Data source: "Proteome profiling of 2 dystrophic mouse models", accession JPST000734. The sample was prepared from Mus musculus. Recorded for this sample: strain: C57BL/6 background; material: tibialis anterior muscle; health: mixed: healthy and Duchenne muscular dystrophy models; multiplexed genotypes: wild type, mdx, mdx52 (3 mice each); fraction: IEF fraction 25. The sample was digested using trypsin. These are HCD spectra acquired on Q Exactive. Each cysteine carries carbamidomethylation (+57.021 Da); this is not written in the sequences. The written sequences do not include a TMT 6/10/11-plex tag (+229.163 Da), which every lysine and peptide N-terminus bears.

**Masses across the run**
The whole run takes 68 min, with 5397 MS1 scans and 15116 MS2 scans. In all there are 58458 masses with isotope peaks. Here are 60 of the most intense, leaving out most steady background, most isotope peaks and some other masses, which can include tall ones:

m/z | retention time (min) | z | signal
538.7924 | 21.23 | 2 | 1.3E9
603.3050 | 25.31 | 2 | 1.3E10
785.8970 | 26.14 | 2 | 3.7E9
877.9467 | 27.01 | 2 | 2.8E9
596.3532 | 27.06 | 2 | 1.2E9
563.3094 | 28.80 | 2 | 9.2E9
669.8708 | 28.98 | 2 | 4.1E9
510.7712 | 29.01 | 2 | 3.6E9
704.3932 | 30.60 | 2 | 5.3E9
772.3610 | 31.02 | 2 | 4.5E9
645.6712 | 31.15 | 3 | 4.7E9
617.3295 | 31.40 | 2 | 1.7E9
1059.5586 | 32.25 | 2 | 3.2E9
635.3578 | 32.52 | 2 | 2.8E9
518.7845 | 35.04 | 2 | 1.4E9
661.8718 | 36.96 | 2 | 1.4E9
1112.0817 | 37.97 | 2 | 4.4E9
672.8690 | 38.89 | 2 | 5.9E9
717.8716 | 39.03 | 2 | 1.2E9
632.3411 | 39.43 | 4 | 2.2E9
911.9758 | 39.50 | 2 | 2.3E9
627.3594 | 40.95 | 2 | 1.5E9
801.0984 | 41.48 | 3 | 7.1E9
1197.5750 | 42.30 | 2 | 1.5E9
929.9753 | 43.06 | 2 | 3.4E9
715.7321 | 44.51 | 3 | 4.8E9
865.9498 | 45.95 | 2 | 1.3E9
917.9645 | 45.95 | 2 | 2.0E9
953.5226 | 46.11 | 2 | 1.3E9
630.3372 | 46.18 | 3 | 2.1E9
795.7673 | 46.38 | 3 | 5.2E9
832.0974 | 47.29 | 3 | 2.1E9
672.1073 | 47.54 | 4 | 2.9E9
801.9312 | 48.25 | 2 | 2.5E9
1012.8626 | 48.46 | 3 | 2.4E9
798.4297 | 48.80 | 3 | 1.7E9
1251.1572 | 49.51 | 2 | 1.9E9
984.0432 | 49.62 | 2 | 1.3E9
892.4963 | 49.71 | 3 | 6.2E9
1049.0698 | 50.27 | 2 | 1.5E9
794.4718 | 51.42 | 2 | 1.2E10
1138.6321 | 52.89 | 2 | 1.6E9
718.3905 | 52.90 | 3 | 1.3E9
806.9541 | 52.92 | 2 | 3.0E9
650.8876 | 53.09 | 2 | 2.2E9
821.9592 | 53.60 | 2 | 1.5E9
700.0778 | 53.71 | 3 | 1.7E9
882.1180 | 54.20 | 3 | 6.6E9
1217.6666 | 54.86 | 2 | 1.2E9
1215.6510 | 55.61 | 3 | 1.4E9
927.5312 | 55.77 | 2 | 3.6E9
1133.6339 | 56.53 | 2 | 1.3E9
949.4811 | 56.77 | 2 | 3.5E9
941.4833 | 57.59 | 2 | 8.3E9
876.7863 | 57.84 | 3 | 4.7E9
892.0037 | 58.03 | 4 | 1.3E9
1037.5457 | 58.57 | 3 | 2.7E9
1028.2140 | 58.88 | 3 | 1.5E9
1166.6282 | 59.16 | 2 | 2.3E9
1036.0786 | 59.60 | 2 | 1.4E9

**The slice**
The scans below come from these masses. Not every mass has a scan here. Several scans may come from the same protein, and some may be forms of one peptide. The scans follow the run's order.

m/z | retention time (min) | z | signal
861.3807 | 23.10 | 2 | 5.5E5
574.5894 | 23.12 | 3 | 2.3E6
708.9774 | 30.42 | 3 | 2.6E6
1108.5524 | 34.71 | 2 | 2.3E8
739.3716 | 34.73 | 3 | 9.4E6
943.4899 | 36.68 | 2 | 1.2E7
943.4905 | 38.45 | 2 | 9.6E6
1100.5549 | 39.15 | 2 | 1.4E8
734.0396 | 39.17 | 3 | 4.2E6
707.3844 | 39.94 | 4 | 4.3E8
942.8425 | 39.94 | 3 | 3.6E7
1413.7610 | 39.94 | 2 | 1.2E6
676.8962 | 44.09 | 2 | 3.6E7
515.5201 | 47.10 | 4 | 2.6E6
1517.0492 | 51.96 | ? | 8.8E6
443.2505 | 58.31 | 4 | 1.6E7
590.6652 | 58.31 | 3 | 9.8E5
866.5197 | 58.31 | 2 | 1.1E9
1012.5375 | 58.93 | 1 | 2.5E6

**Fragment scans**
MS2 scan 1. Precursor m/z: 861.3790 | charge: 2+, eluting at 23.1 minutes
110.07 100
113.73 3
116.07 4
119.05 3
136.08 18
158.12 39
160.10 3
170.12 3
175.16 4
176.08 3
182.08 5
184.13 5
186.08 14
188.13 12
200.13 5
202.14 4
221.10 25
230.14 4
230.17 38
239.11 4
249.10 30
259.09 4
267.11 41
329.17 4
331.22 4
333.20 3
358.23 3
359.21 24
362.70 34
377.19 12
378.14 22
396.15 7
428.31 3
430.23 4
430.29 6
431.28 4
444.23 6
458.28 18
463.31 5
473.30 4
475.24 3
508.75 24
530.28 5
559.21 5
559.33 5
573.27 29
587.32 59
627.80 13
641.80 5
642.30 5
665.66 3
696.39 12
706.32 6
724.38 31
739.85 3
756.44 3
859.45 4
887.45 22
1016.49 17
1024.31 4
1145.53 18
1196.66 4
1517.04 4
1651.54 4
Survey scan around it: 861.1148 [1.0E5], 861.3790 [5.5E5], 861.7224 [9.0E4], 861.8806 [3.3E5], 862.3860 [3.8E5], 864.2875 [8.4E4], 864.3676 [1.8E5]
Peak labels: 182.08 is y1 +Y, 359.21 is b1 +E, 458.28 is b2 +V, 587.32 is b3 +E, 724.38 is b4 +H, 887.45 is b5 +Y, 444.23 is b5^2+, 1016.49 is b6 +E, 508.75 is b6^2+, 1145.53 is b7 +E, 573.27 is b7^2+, 641.80 is b8^2+ +H, 706.32 is b9^2+ +E, 559.21 is y4-18, 331.22 is a1, 430.29 is a2, 559.33 is a3, 696.39 is a4, 859.45 is a5, 239.11 is int EH-28, 249.10 is int EH-18, 259.09 is int EE, 267.11 is int EH, 378.14 is int EEH-18, 396.15 is int EEH, 110.07 is imm(H), 136.08 is imm(Y), 230.17 is intact tag, 642.30 is b8^2+ 13C
ID: EVEHYEEHEEY, high

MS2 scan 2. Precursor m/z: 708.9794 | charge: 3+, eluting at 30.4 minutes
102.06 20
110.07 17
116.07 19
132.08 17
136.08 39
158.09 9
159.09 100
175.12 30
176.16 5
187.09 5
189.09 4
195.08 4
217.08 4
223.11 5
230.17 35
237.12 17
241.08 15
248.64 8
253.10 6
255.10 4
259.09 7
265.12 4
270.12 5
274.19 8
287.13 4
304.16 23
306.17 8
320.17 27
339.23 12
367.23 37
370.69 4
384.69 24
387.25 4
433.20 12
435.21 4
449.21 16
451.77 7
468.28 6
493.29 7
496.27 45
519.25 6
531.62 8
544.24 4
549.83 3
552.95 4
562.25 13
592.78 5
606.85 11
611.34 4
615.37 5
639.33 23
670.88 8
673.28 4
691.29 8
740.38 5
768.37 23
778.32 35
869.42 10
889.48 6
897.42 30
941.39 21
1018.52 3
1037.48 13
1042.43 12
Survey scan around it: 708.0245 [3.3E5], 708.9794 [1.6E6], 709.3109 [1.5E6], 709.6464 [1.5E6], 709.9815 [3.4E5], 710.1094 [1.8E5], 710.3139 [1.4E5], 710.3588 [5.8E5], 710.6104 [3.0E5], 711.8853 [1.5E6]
Peak labels: 175.12 is y1 +R, 304.16 is y2 +E, 433.20 is y3 +E, 562.25 is y4 +E, 691.29 is y5 +E, 778.32 is y6 +S, 941.39 is y7 +Y, 1042.43 is y8 +T, 367.23 is b1 +H, 496.27 is b2 +E, 248.64 is b2^2+, 639.33 is b3 +E(me), 320.17 is b3^2+, 768.37 is b4 +E, 384.69 is b4^2+, 897.42 is b5 +E, 449.21 is b5^2+, 592.78 is b7^2+ +WT, 158.09 is y1-17, 287.13 is y2-17, 544.24 is y4-18, 673.28 is y5-18, 339.23 is a1, 468.28 is a2, 611.34 is a3, 740.38 is a4, 869.42 is a5, 189.09 is int SE-28, 217.08 is int SE, 237.12 is int TY-28, 241.08 is int EE-18, 259.09 is int EE, 265.12 is int TY, 102.06 is imm(E), 110.07 is imm(H), 136.08 is imm(Y), 159.09 is imm(W), 230.17 is intact tag
ID: HEE(me)EEWTYSEEEER, fairly high

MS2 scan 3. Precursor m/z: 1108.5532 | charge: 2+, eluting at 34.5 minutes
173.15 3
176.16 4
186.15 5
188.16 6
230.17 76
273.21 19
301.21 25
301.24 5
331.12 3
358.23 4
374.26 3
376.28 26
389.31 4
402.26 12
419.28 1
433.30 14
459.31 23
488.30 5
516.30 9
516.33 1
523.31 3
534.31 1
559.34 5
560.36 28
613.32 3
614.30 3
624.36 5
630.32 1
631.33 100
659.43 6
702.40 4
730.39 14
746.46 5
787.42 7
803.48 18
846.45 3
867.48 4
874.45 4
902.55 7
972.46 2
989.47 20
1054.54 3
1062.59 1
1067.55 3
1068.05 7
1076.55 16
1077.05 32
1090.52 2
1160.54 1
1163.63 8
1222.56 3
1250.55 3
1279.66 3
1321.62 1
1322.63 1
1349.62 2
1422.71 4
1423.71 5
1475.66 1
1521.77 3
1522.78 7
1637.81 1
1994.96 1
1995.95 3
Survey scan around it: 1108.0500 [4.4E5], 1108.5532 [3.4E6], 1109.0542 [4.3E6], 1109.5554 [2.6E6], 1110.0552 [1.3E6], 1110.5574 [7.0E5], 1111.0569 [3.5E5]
Peak labels: 376.28 is y1 +K, 523.31 is y2 +M(ox), 624.36 is y3 +T, 867.48 is y6 +GSV, 301.21 is b1 +A, 402.26 is b2 +T, 516.30 is b3 +N, 631.33 is b4 +D, 730.39 is b5 +V, 787.42 is b6 +G, 874.45 is b7 +S, 989.47 is b8 +D, 1090.52 is b9 +T, 1250.55 is b10 +C, 1349.62 is b11 +V, 459.31 is y2-64, 560.36 is y3-64, 659.43 is y4-64, 746.46 is y5-64, 803.48 is y6-64, 902.55 is y7-64, 1062.59 is y8-64, 1163.63 is y9-64, 1422.71 is y12-64, 1521.77 is y13-64, 613.32 is b4-18, 614.30 is b4-17, 972.46 is b8-17, 1475.66 is b13-18, 273.21 is a1, 374.26 is a2, 488.30 is a3, 702.40 is a5, 846.45 is a7, 1222.56 is a10, 1321.62 is a11, 1076.55 is p-64^2+, 331.12 is int TND, 230.17 is intact tag, 1077.05 is p-64^2+ 13C, 1322.63 is a11 13C, 1423.71 is y12-64 13C
ID: ATNDVGSDTCVGSVTM(ox)K, high

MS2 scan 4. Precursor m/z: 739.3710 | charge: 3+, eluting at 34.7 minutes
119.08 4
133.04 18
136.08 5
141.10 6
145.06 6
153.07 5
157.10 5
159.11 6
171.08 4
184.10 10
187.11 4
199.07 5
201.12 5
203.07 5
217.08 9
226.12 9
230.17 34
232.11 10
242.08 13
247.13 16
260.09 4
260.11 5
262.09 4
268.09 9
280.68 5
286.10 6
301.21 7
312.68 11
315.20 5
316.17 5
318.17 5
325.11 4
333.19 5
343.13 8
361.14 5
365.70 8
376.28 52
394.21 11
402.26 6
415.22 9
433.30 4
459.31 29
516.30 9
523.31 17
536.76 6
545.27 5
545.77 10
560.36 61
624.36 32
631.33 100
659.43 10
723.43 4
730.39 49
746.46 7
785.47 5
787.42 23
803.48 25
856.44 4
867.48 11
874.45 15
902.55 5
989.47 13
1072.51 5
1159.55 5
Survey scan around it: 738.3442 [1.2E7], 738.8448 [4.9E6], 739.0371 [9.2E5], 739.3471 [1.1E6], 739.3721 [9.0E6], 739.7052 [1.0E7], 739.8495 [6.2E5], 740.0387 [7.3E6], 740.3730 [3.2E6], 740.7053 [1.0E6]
Same neutral mass as scan 3, in a different charge state and at about the same time. Recurring here: scan 3's b5, b6, b7, b8, y1, y2, y3 and y6.
Peak labels: 376.28 is y1 +K, 523.31 is y2 +M(ox), 624.36 is y3 +T, 312.68 is y3^2+, 723.43 is y4 +V, 867.48 is y6 +GS, 301.21 is b1 +A, 402.26 is b2 +T, 516.30 is b3 +N, 631.33 is b4 +D, 730.39 is b5 +V, 787.42 is b6 +G, 874.45 is b7 +S, 989.47 is b8 +D, 459.31 is y2-64, 560.36 is y3-64, 280.68 is y3-64^2+, 659.43 is y4-64, 746.46 is y5-64, 803.48 is y6-64, 902.55 is y7-64, 856.44 is b7-18, 1072.51 is b9-18, 145.06 is int GS, 157.10 is int VG, 159.11 is int SV-28, 187.11 is int SV, 199.07 is int DT-18, 201.12 is int VT, 203.07 is int SD, 217.08 is int DT, 232.11 is int CV-28, 242.08 is int GSD-18, 260.09 is int GSD, 260.11 is int CV, 262.09 is int TC, 361.14 is int GSDT, 133.04 is imm(C(cam)), 230.17 is intact tag
ID: ATNDVGSDTCVGSVTM(ox)K, high

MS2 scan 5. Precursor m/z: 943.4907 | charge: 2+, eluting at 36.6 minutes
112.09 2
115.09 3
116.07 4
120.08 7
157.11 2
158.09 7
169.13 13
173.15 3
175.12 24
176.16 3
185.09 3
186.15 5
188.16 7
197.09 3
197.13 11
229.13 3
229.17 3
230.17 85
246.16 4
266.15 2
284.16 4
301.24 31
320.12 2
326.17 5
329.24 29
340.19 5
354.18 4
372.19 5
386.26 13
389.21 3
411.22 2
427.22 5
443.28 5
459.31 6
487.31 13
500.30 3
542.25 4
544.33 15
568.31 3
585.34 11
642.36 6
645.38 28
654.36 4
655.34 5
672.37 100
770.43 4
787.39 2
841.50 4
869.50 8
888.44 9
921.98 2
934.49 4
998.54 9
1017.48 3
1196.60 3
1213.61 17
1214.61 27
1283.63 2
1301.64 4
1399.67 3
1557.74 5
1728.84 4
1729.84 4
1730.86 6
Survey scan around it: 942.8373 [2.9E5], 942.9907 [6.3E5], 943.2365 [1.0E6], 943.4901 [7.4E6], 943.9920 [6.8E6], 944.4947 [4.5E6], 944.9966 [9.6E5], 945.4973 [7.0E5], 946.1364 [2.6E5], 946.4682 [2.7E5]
Peak labels: 175.12 is y1 +R, 246.16 is y2 +A, 389.21 is y3 +E(me), 585.34 is y5 +PV, 672.37 is y6 +S, 787.39 is y7 +D, 888.44 is y8 +T, 1017.48 is y9 +E, 1213.61 is y11 +PV, 1399.67 is y13 +GE, 1557.74 is y15 +GT, 329.24 is b1 +V, 386.26 is b2 +G, 487.31 is b3 +T, 544.33 is b4 +G, 770.43 is b6 +EP, 869.50 is b7 +V, 998.54 is b8 +E, 1214.61 is b10 +TD, 1301.64 is b11 +S, 157.11 is y1-18, 158.09 is y1-17, 229.13 is y2-17, 372.19 is y3-17, 568.31 is y5-17, 654.36 is y6-18, 655.34 is y6-17, 1196.60 is b10-18, 1283.63 is b11-18, 301.24 is a1, 459.31 is a3, 841.50 is a7, 934.49 is p-18^2+, 169.13 is int PV-28, 185.09 is int SP, 197.13 is int PV, 266.15 is int SPV-18, 284.16 is int SPV, 326.17 is int EPV, 340.19 is int PVE(me), 411.22 is int PVE(me)A, 427.22 is int PVET, 542.25 is int PVETD, 112.09 is imm(R-17), 230.17 is intact tag
ID: VGTGEPVETDSPVE(me)AR, fairly high

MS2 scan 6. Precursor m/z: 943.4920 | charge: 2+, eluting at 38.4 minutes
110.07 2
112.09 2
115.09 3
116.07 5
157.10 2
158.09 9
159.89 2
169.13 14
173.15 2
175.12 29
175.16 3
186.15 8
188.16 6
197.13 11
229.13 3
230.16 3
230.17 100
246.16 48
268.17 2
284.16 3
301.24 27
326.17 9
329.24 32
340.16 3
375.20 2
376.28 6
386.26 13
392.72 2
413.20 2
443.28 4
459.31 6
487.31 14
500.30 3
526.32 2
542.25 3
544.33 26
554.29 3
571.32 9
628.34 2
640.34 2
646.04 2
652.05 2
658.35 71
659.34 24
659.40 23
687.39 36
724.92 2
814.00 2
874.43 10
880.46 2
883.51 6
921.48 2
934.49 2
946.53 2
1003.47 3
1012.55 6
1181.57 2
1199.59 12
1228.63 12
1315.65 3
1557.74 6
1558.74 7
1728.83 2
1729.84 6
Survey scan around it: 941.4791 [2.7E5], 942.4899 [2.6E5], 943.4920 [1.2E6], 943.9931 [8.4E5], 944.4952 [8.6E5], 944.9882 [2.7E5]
Same precursor as scan 5, but 2 min later. A modification may sit on another residue here, which would move the fragments between the two sites. Recurring here: that scan's b1, b2, b3, b4, y1, y2 and y15.
Peak labels: 175.12 is y1 +R, 246.16 is y2 +A, 375.20 is y3 +E, 571.32 is y5 +PV, 658.35 is y6 +S, 874.43 is y8 +TD, 1003.47 is y9 +E, 1199.59 is y11 +PV, 1557.74 is y15, 329.24 is b1 +V, 386.26 is b2 +G, 487.31 is b3 +T, 544.33 is b4 +G, 687.39 is b5 +E(me), 883.51 is b7 +PV, 1012.55 is b8 +E, 1228.63 is b10 +TD, 1315.65 is b11 +S, 158.09 is y1-17, 229.13 is y2-17, 554.29 is y5-17, 640.34 is y6-18, 1181.57 is y11-18, 526.32 is b4-18, 301.24 is a1, 459.31 is a3, 934.49 is p-18^2+, 169.13 is int PV-28, 197.13 is int PV, 284.16 is int SPV, 326.17 is int PVE, 413.20 is int SPVE, 542.25 is int PVETD, 112.09 is imm(R-17), 230.17 is intact tag, 1558.74 is y15 13C
ID: VGTGE(me)PVETDSPVEAR, fairly high

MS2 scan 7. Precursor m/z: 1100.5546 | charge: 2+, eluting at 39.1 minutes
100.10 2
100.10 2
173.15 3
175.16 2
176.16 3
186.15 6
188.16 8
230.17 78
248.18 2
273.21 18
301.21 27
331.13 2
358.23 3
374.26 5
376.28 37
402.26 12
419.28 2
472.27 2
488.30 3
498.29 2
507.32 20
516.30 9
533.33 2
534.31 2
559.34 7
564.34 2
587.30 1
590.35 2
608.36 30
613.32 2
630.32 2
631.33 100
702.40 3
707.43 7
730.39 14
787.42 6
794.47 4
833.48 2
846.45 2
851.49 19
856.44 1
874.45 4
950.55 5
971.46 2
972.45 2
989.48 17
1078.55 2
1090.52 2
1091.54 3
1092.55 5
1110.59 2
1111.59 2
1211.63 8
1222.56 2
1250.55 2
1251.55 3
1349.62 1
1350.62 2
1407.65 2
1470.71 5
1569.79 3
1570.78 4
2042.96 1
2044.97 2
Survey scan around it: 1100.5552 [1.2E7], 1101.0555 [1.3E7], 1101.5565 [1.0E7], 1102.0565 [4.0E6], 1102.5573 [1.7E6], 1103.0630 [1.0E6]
Against scan 4, this peptide measures about 16.00 Da lighter. Recurring here: scan 4's b2, b3, b4, b5, b6, b7, b8 and y1. Moved by the same mass: scan 4's y2 to 507.32, y3 to 608.36, y4 to 707.43, y6 to 851.49.
Peak labels: 376.28 is y1 +K, 507.32 is y2 +M, 608.36 is y3 +T, 707.43 is y4 +V, 794.47 is y5 +S, 851.49 is y6 +G, 950.55 is y7 +V, 1110.59 is y8 +C, 1211.63 is y9 +T, 1470.71 is y12 +GSD, 1569.79 is y13 +V, 301.21 is b1 +A, 402.26 is b2 +T, 516.30 is b3 +N, 631.33 is b4 +D, 730.39 is b5 +V, 787.42 is b6 +G, 874.45 is b7 +S, 989.48 is b8 +D, 1090.52 is b9 +T, 1250.55 is b10 +C, 1349.62 is b11 +V, 590.35 is y3-18, 833.48 is y6-18, 498.29 is b3-18, 613.32 is b4-18, 856.44 is b7-18, 971.46 is b8-18, 972.45 is b8-17, 273.21 is a1, 374.26 is a2, 488.30 is a3, 702.40 is a5, 846.45 is a7, 1222.56 is a10, 1091.54 is p-18^2+, 331.13 is int TND, 230.17 is intact tag, 1111.59 is y8 13C, 1251.55 is b10 13C, 1350.62 is b11 13C, 1570.78 is y13 13C
ID: ATNDVGSDTCVGSVTMK, high

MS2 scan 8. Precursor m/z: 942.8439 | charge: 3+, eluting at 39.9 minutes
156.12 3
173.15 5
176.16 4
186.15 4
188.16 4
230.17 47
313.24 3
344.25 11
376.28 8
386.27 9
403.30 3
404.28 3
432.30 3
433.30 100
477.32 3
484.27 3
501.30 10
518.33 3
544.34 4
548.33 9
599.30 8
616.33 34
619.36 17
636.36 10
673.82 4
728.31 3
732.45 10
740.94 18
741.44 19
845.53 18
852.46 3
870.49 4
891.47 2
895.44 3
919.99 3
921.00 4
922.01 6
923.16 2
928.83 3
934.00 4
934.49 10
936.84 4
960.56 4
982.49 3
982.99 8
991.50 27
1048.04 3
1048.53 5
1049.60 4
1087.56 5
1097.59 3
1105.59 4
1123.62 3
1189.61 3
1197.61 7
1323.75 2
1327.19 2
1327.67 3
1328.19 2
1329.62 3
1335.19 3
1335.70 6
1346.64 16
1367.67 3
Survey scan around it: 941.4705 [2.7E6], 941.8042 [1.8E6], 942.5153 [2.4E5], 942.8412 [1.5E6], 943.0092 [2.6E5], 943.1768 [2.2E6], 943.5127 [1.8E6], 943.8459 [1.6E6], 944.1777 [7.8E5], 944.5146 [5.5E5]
Peak labels: 376.28 is y1 +K, 433.30 is y2 +G, 548.33 is y3 +D, 619.36 is y4 +A, 732.45 is y5 +I, 845.53 is y6 +I, 960.56 is y7 +D, 1123.62 is y8 +Y, 740.94 is y9^2+ +K, 870.49 is y12^2+ +SGD, 386.27 is b1 +R, 501.30 is b2 +D, 616.33 is b3 +D, 1087.56 is b7, 1346.64 is b10 +SGD, 673.82 is b10^2+, 852.46 is b11^2+ +K, 991.50 is b13^2+ +YD, 1048.04 is b14^2+ +I, 1197.61 is b17^2+ +IAD, 1097.59 is y16-17^2+, 484.27 is b2-17, 599.30 is b3-17, 1329.62 is b10-17, 982.49 is b13-18^2+, 982.99 is b13-17^2+, 936.84 is p-18^3+, 636.36 is int DKY, 230.17 is intact tag, 741.44 is y9^2+ 13C, 1048.53 is b14^2+ 13C
ID: RDDQTLESGDKYDIIADGK, high

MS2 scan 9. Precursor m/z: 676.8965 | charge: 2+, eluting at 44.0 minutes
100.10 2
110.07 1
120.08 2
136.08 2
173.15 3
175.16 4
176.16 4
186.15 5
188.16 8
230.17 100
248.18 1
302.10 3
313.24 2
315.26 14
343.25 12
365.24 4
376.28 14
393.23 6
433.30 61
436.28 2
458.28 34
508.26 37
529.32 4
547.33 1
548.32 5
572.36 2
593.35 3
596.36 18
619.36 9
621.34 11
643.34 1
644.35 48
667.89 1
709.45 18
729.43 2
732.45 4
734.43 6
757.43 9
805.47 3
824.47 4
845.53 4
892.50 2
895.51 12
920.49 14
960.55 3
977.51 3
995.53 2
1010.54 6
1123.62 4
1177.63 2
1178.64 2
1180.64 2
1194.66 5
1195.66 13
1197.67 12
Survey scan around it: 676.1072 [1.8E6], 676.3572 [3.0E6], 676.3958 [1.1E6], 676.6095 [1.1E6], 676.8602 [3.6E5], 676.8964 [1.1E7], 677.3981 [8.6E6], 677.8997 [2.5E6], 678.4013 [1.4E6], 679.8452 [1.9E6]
Compared with scan 8, the neutral mass is about 1473.73 Da lighter. Recurring here: that scan's y1, y2, y3, y4, y5, y6 and y7.
Peak labels: 376.28 is y1 +K, 433.30 is y2 +G, 548.32 is y3 +D, 619.36 is y4 +A, 732.45 is y5 +I, 845.53 is y6 +I, 960.55 is y7 +D, 393.23 is b1 +Y, 508.26 is b2 +D, 621.34 is b3 +I, 734.43 is b4 +I, 805.47 is b5 +A, 920.49 is b6 +D, 977.51 is b7 +G, 365.24 is a1, 593.35 is a3, 892.50 is a6, 667.89 is p-18^2+, 136.08 is imm(Y), 230.17 is intact tag
ID: YDIIADGK, high
Apparently also in the isolation window: IDADIYGK (2+, m/z 676.89): 458.28 is b2, 529.32 is b3, 596.36 is y3, 644.35 is b4, 709.45 is y4, 757.43 is b5, 824.47 is y5, 895.51 is y6, 1010.54 is y7

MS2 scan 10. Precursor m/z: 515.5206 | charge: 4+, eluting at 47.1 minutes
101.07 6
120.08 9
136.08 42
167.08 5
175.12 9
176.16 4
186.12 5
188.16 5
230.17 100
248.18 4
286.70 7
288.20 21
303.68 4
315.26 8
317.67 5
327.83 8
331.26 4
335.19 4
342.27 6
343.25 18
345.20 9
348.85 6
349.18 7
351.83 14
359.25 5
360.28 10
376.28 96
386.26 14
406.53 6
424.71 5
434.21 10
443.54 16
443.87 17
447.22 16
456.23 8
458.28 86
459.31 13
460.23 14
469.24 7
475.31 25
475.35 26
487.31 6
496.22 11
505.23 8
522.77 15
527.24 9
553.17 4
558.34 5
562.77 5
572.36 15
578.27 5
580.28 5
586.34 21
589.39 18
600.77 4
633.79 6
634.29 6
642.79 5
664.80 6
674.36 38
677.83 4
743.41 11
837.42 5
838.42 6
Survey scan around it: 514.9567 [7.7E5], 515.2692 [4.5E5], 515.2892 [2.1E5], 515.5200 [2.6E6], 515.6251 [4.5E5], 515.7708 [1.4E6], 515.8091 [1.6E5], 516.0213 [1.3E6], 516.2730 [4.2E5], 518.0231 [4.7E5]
Peak labels: 376.28 is y1 +K, 475.35 is y2 +V, 589.39 is y3 +N, 580.28 is y8^2+, 343.25 is b1 +L, 458.28 is b2 +D, 586.34 is b3 +Q, 359.25 is y1-17, 572.36 is y3-17, 677.83 is y11-18^2+, 315.26 is a1, 558.34 is a3, 101.07 is imm(Q), 120.08 is imm(F), 230.17 is intact tag
ID: LDQTGGVDFQAANVK with a calcium ion in place of two protons (+37.947 Da) (unlocalised), fairly high

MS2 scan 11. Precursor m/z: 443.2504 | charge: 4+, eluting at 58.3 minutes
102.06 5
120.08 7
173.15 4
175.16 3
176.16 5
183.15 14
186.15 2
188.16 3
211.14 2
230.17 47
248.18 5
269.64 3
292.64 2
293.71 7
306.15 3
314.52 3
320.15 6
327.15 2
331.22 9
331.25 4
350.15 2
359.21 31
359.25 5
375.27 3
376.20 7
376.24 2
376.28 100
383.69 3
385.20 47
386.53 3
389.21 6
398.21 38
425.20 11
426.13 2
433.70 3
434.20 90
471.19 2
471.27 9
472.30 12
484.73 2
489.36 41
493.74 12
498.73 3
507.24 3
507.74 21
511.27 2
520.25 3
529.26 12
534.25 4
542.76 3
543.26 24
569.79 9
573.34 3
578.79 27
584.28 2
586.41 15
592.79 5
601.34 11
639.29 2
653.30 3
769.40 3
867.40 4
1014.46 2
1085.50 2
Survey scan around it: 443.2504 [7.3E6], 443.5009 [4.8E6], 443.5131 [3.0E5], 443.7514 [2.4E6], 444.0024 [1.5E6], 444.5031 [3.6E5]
Peak labels: 376.28 is y1 +K, 489.36 is y2 +L, 586.41 is y3 +P, 293.71 is y3^2+, 359.21 is b1 +E, 472.30 is b2 +I, 639.29 is b3 +E(ca), 867.40 is b5 +LD, 1014.46 is b6 +F, 1085.50 is b7 +A, 359.25 is y1-17, 331.22 is a1, 102.06 is imm(E), 120.08 is imm(F), 230.17 is intact tag
ID: EIELDFAVPLK and a calcium ion in place of two protons (+37.947 Da), position not fixed by the fragments, fairly high

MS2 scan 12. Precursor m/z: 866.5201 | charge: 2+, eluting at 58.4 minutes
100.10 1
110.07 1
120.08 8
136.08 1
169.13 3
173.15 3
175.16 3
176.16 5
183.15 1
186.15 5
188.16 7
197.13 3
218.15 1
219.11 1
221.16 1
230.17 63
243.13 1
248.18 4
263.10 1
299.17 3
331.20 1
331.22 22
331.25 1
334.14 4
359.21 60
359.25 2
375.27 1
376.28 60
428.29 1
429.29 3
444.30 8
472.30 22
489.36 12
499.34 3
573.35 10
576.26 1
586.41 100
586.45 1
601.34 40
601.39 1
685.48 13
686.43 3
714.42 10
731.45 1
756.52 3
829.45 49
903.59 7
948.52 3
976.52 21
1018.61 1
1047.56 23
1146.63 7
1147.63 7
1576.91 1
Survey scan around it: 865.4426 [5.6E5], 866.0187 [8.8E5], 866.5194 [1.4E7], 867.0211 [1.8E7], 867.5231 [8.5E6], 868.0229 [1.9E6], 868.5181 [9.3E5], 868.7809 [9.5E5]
Compared with scan 11, the neutral mass is about 37.95 Da lighter. Recurring here: that scan's b1, b2, y1, y2 and y3. Moved by the same mass: that scan's b3 to 601.34, b5 to 829.45, b6 to 976.52, b7 to 1047.56.
Peak labels: 376.28 is y1 +K, 489.36 is y2 +L, 586.41 is y3 +P, 685.48 is y4 +V, 756.52 is y5 +A, 903.59 is y6 +F, 1018.61 is y7 +D, 359.21 is b1 +E, 472.30 is b2 +I, 601.34 is b3 +E, 714.42 is b4 +L, 829.45 is b5 +D, 976.52 is b6 +F, 1047.56 is b7 +A, 1146.63 is b8 +V, 359.25 is y1-17, 331.22 is a1, 444.30 is a2, 573.35 is a3, 686.43 is a4, 948.52 is a6, 169.13 is int VP-28, 197.13 is int VP, 219.11 is int FA, 243.13 is int IE, 263.10 is int DF, 334.14 is int DFA, 120.08 is imm(F), 230.17 is intact tag, 1147.63 is b8 13C
ID: EIELDFAVPLK, high

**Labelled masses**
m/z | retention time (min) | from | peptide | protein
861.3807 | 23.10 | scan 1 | EVEHYEEHEEY | Ttn
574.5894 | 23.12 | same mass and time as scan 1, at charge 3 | EVEHYEEHEEY | Ttn
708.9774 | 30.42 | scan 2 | HEE(me)EEWTYSEEEER | Ttn
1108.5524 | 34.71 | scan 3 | ATNDVGSDTCVGSVTM(ox)K | Ttn
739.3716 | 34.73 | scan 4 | ATNDVGSDTCVGSVTM(ox)K | Ttn
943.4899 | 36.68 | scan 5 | VGTGEPVETDSPVE(me)AR | Ttn
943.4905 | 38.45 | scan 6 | VGTGE(me)PVETDSPVEAR | Ttn
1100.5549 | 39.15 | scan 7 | ATNDVGSDTCVGSVTMK | Ttn
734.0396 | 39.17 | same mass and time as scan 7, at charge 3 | ATNDVGSDTCVGSVTMK | Ttn
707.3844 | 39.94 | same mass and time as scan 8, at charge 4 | RDDQTLESGDKYDIIADGK | Ttn
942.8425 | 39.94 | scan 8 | RDDQTLESGDKYDIIADGK | Ttn
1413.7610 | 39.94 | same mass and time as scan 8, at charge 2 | RDDQTLESGDKYDIIADGK | Ttn
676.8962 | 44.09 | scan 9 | YDIIADGK | Ttn
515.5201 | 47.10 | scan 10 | LDQTGGVDFQAANVK with a calcium ion in place of two protons (+37.947 Da) (unlocalised) | Ttn
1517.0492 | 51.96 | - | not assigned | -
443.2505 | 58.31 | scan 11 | EIELDFAVPLK and a calcium ion in place of two protons (+37.947 Da), position not fixed by the fragments | Ttn
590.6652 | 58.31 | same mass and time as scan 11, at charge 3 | EIELDFAVPLK, carrying a calcium ion in place of two protons (+37.947 Da) at an undetermined site | Ttn
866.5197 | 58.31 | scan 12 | EIELDFAVPLK | Ttn
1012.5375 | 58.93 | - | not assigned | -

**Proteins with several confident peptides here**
- Scans 1, 2, 3, 4, 5, 6, 7, 8, 9, 10, 11 and 12: 8 peptides of Titin (Ttn, A2ASS6). These scans cover residues 8361-8377, 10369-10382, 10649-10659, 13272-13282, 13959-13973, 14375-14393 and 14959-14974 of its 35213 residues.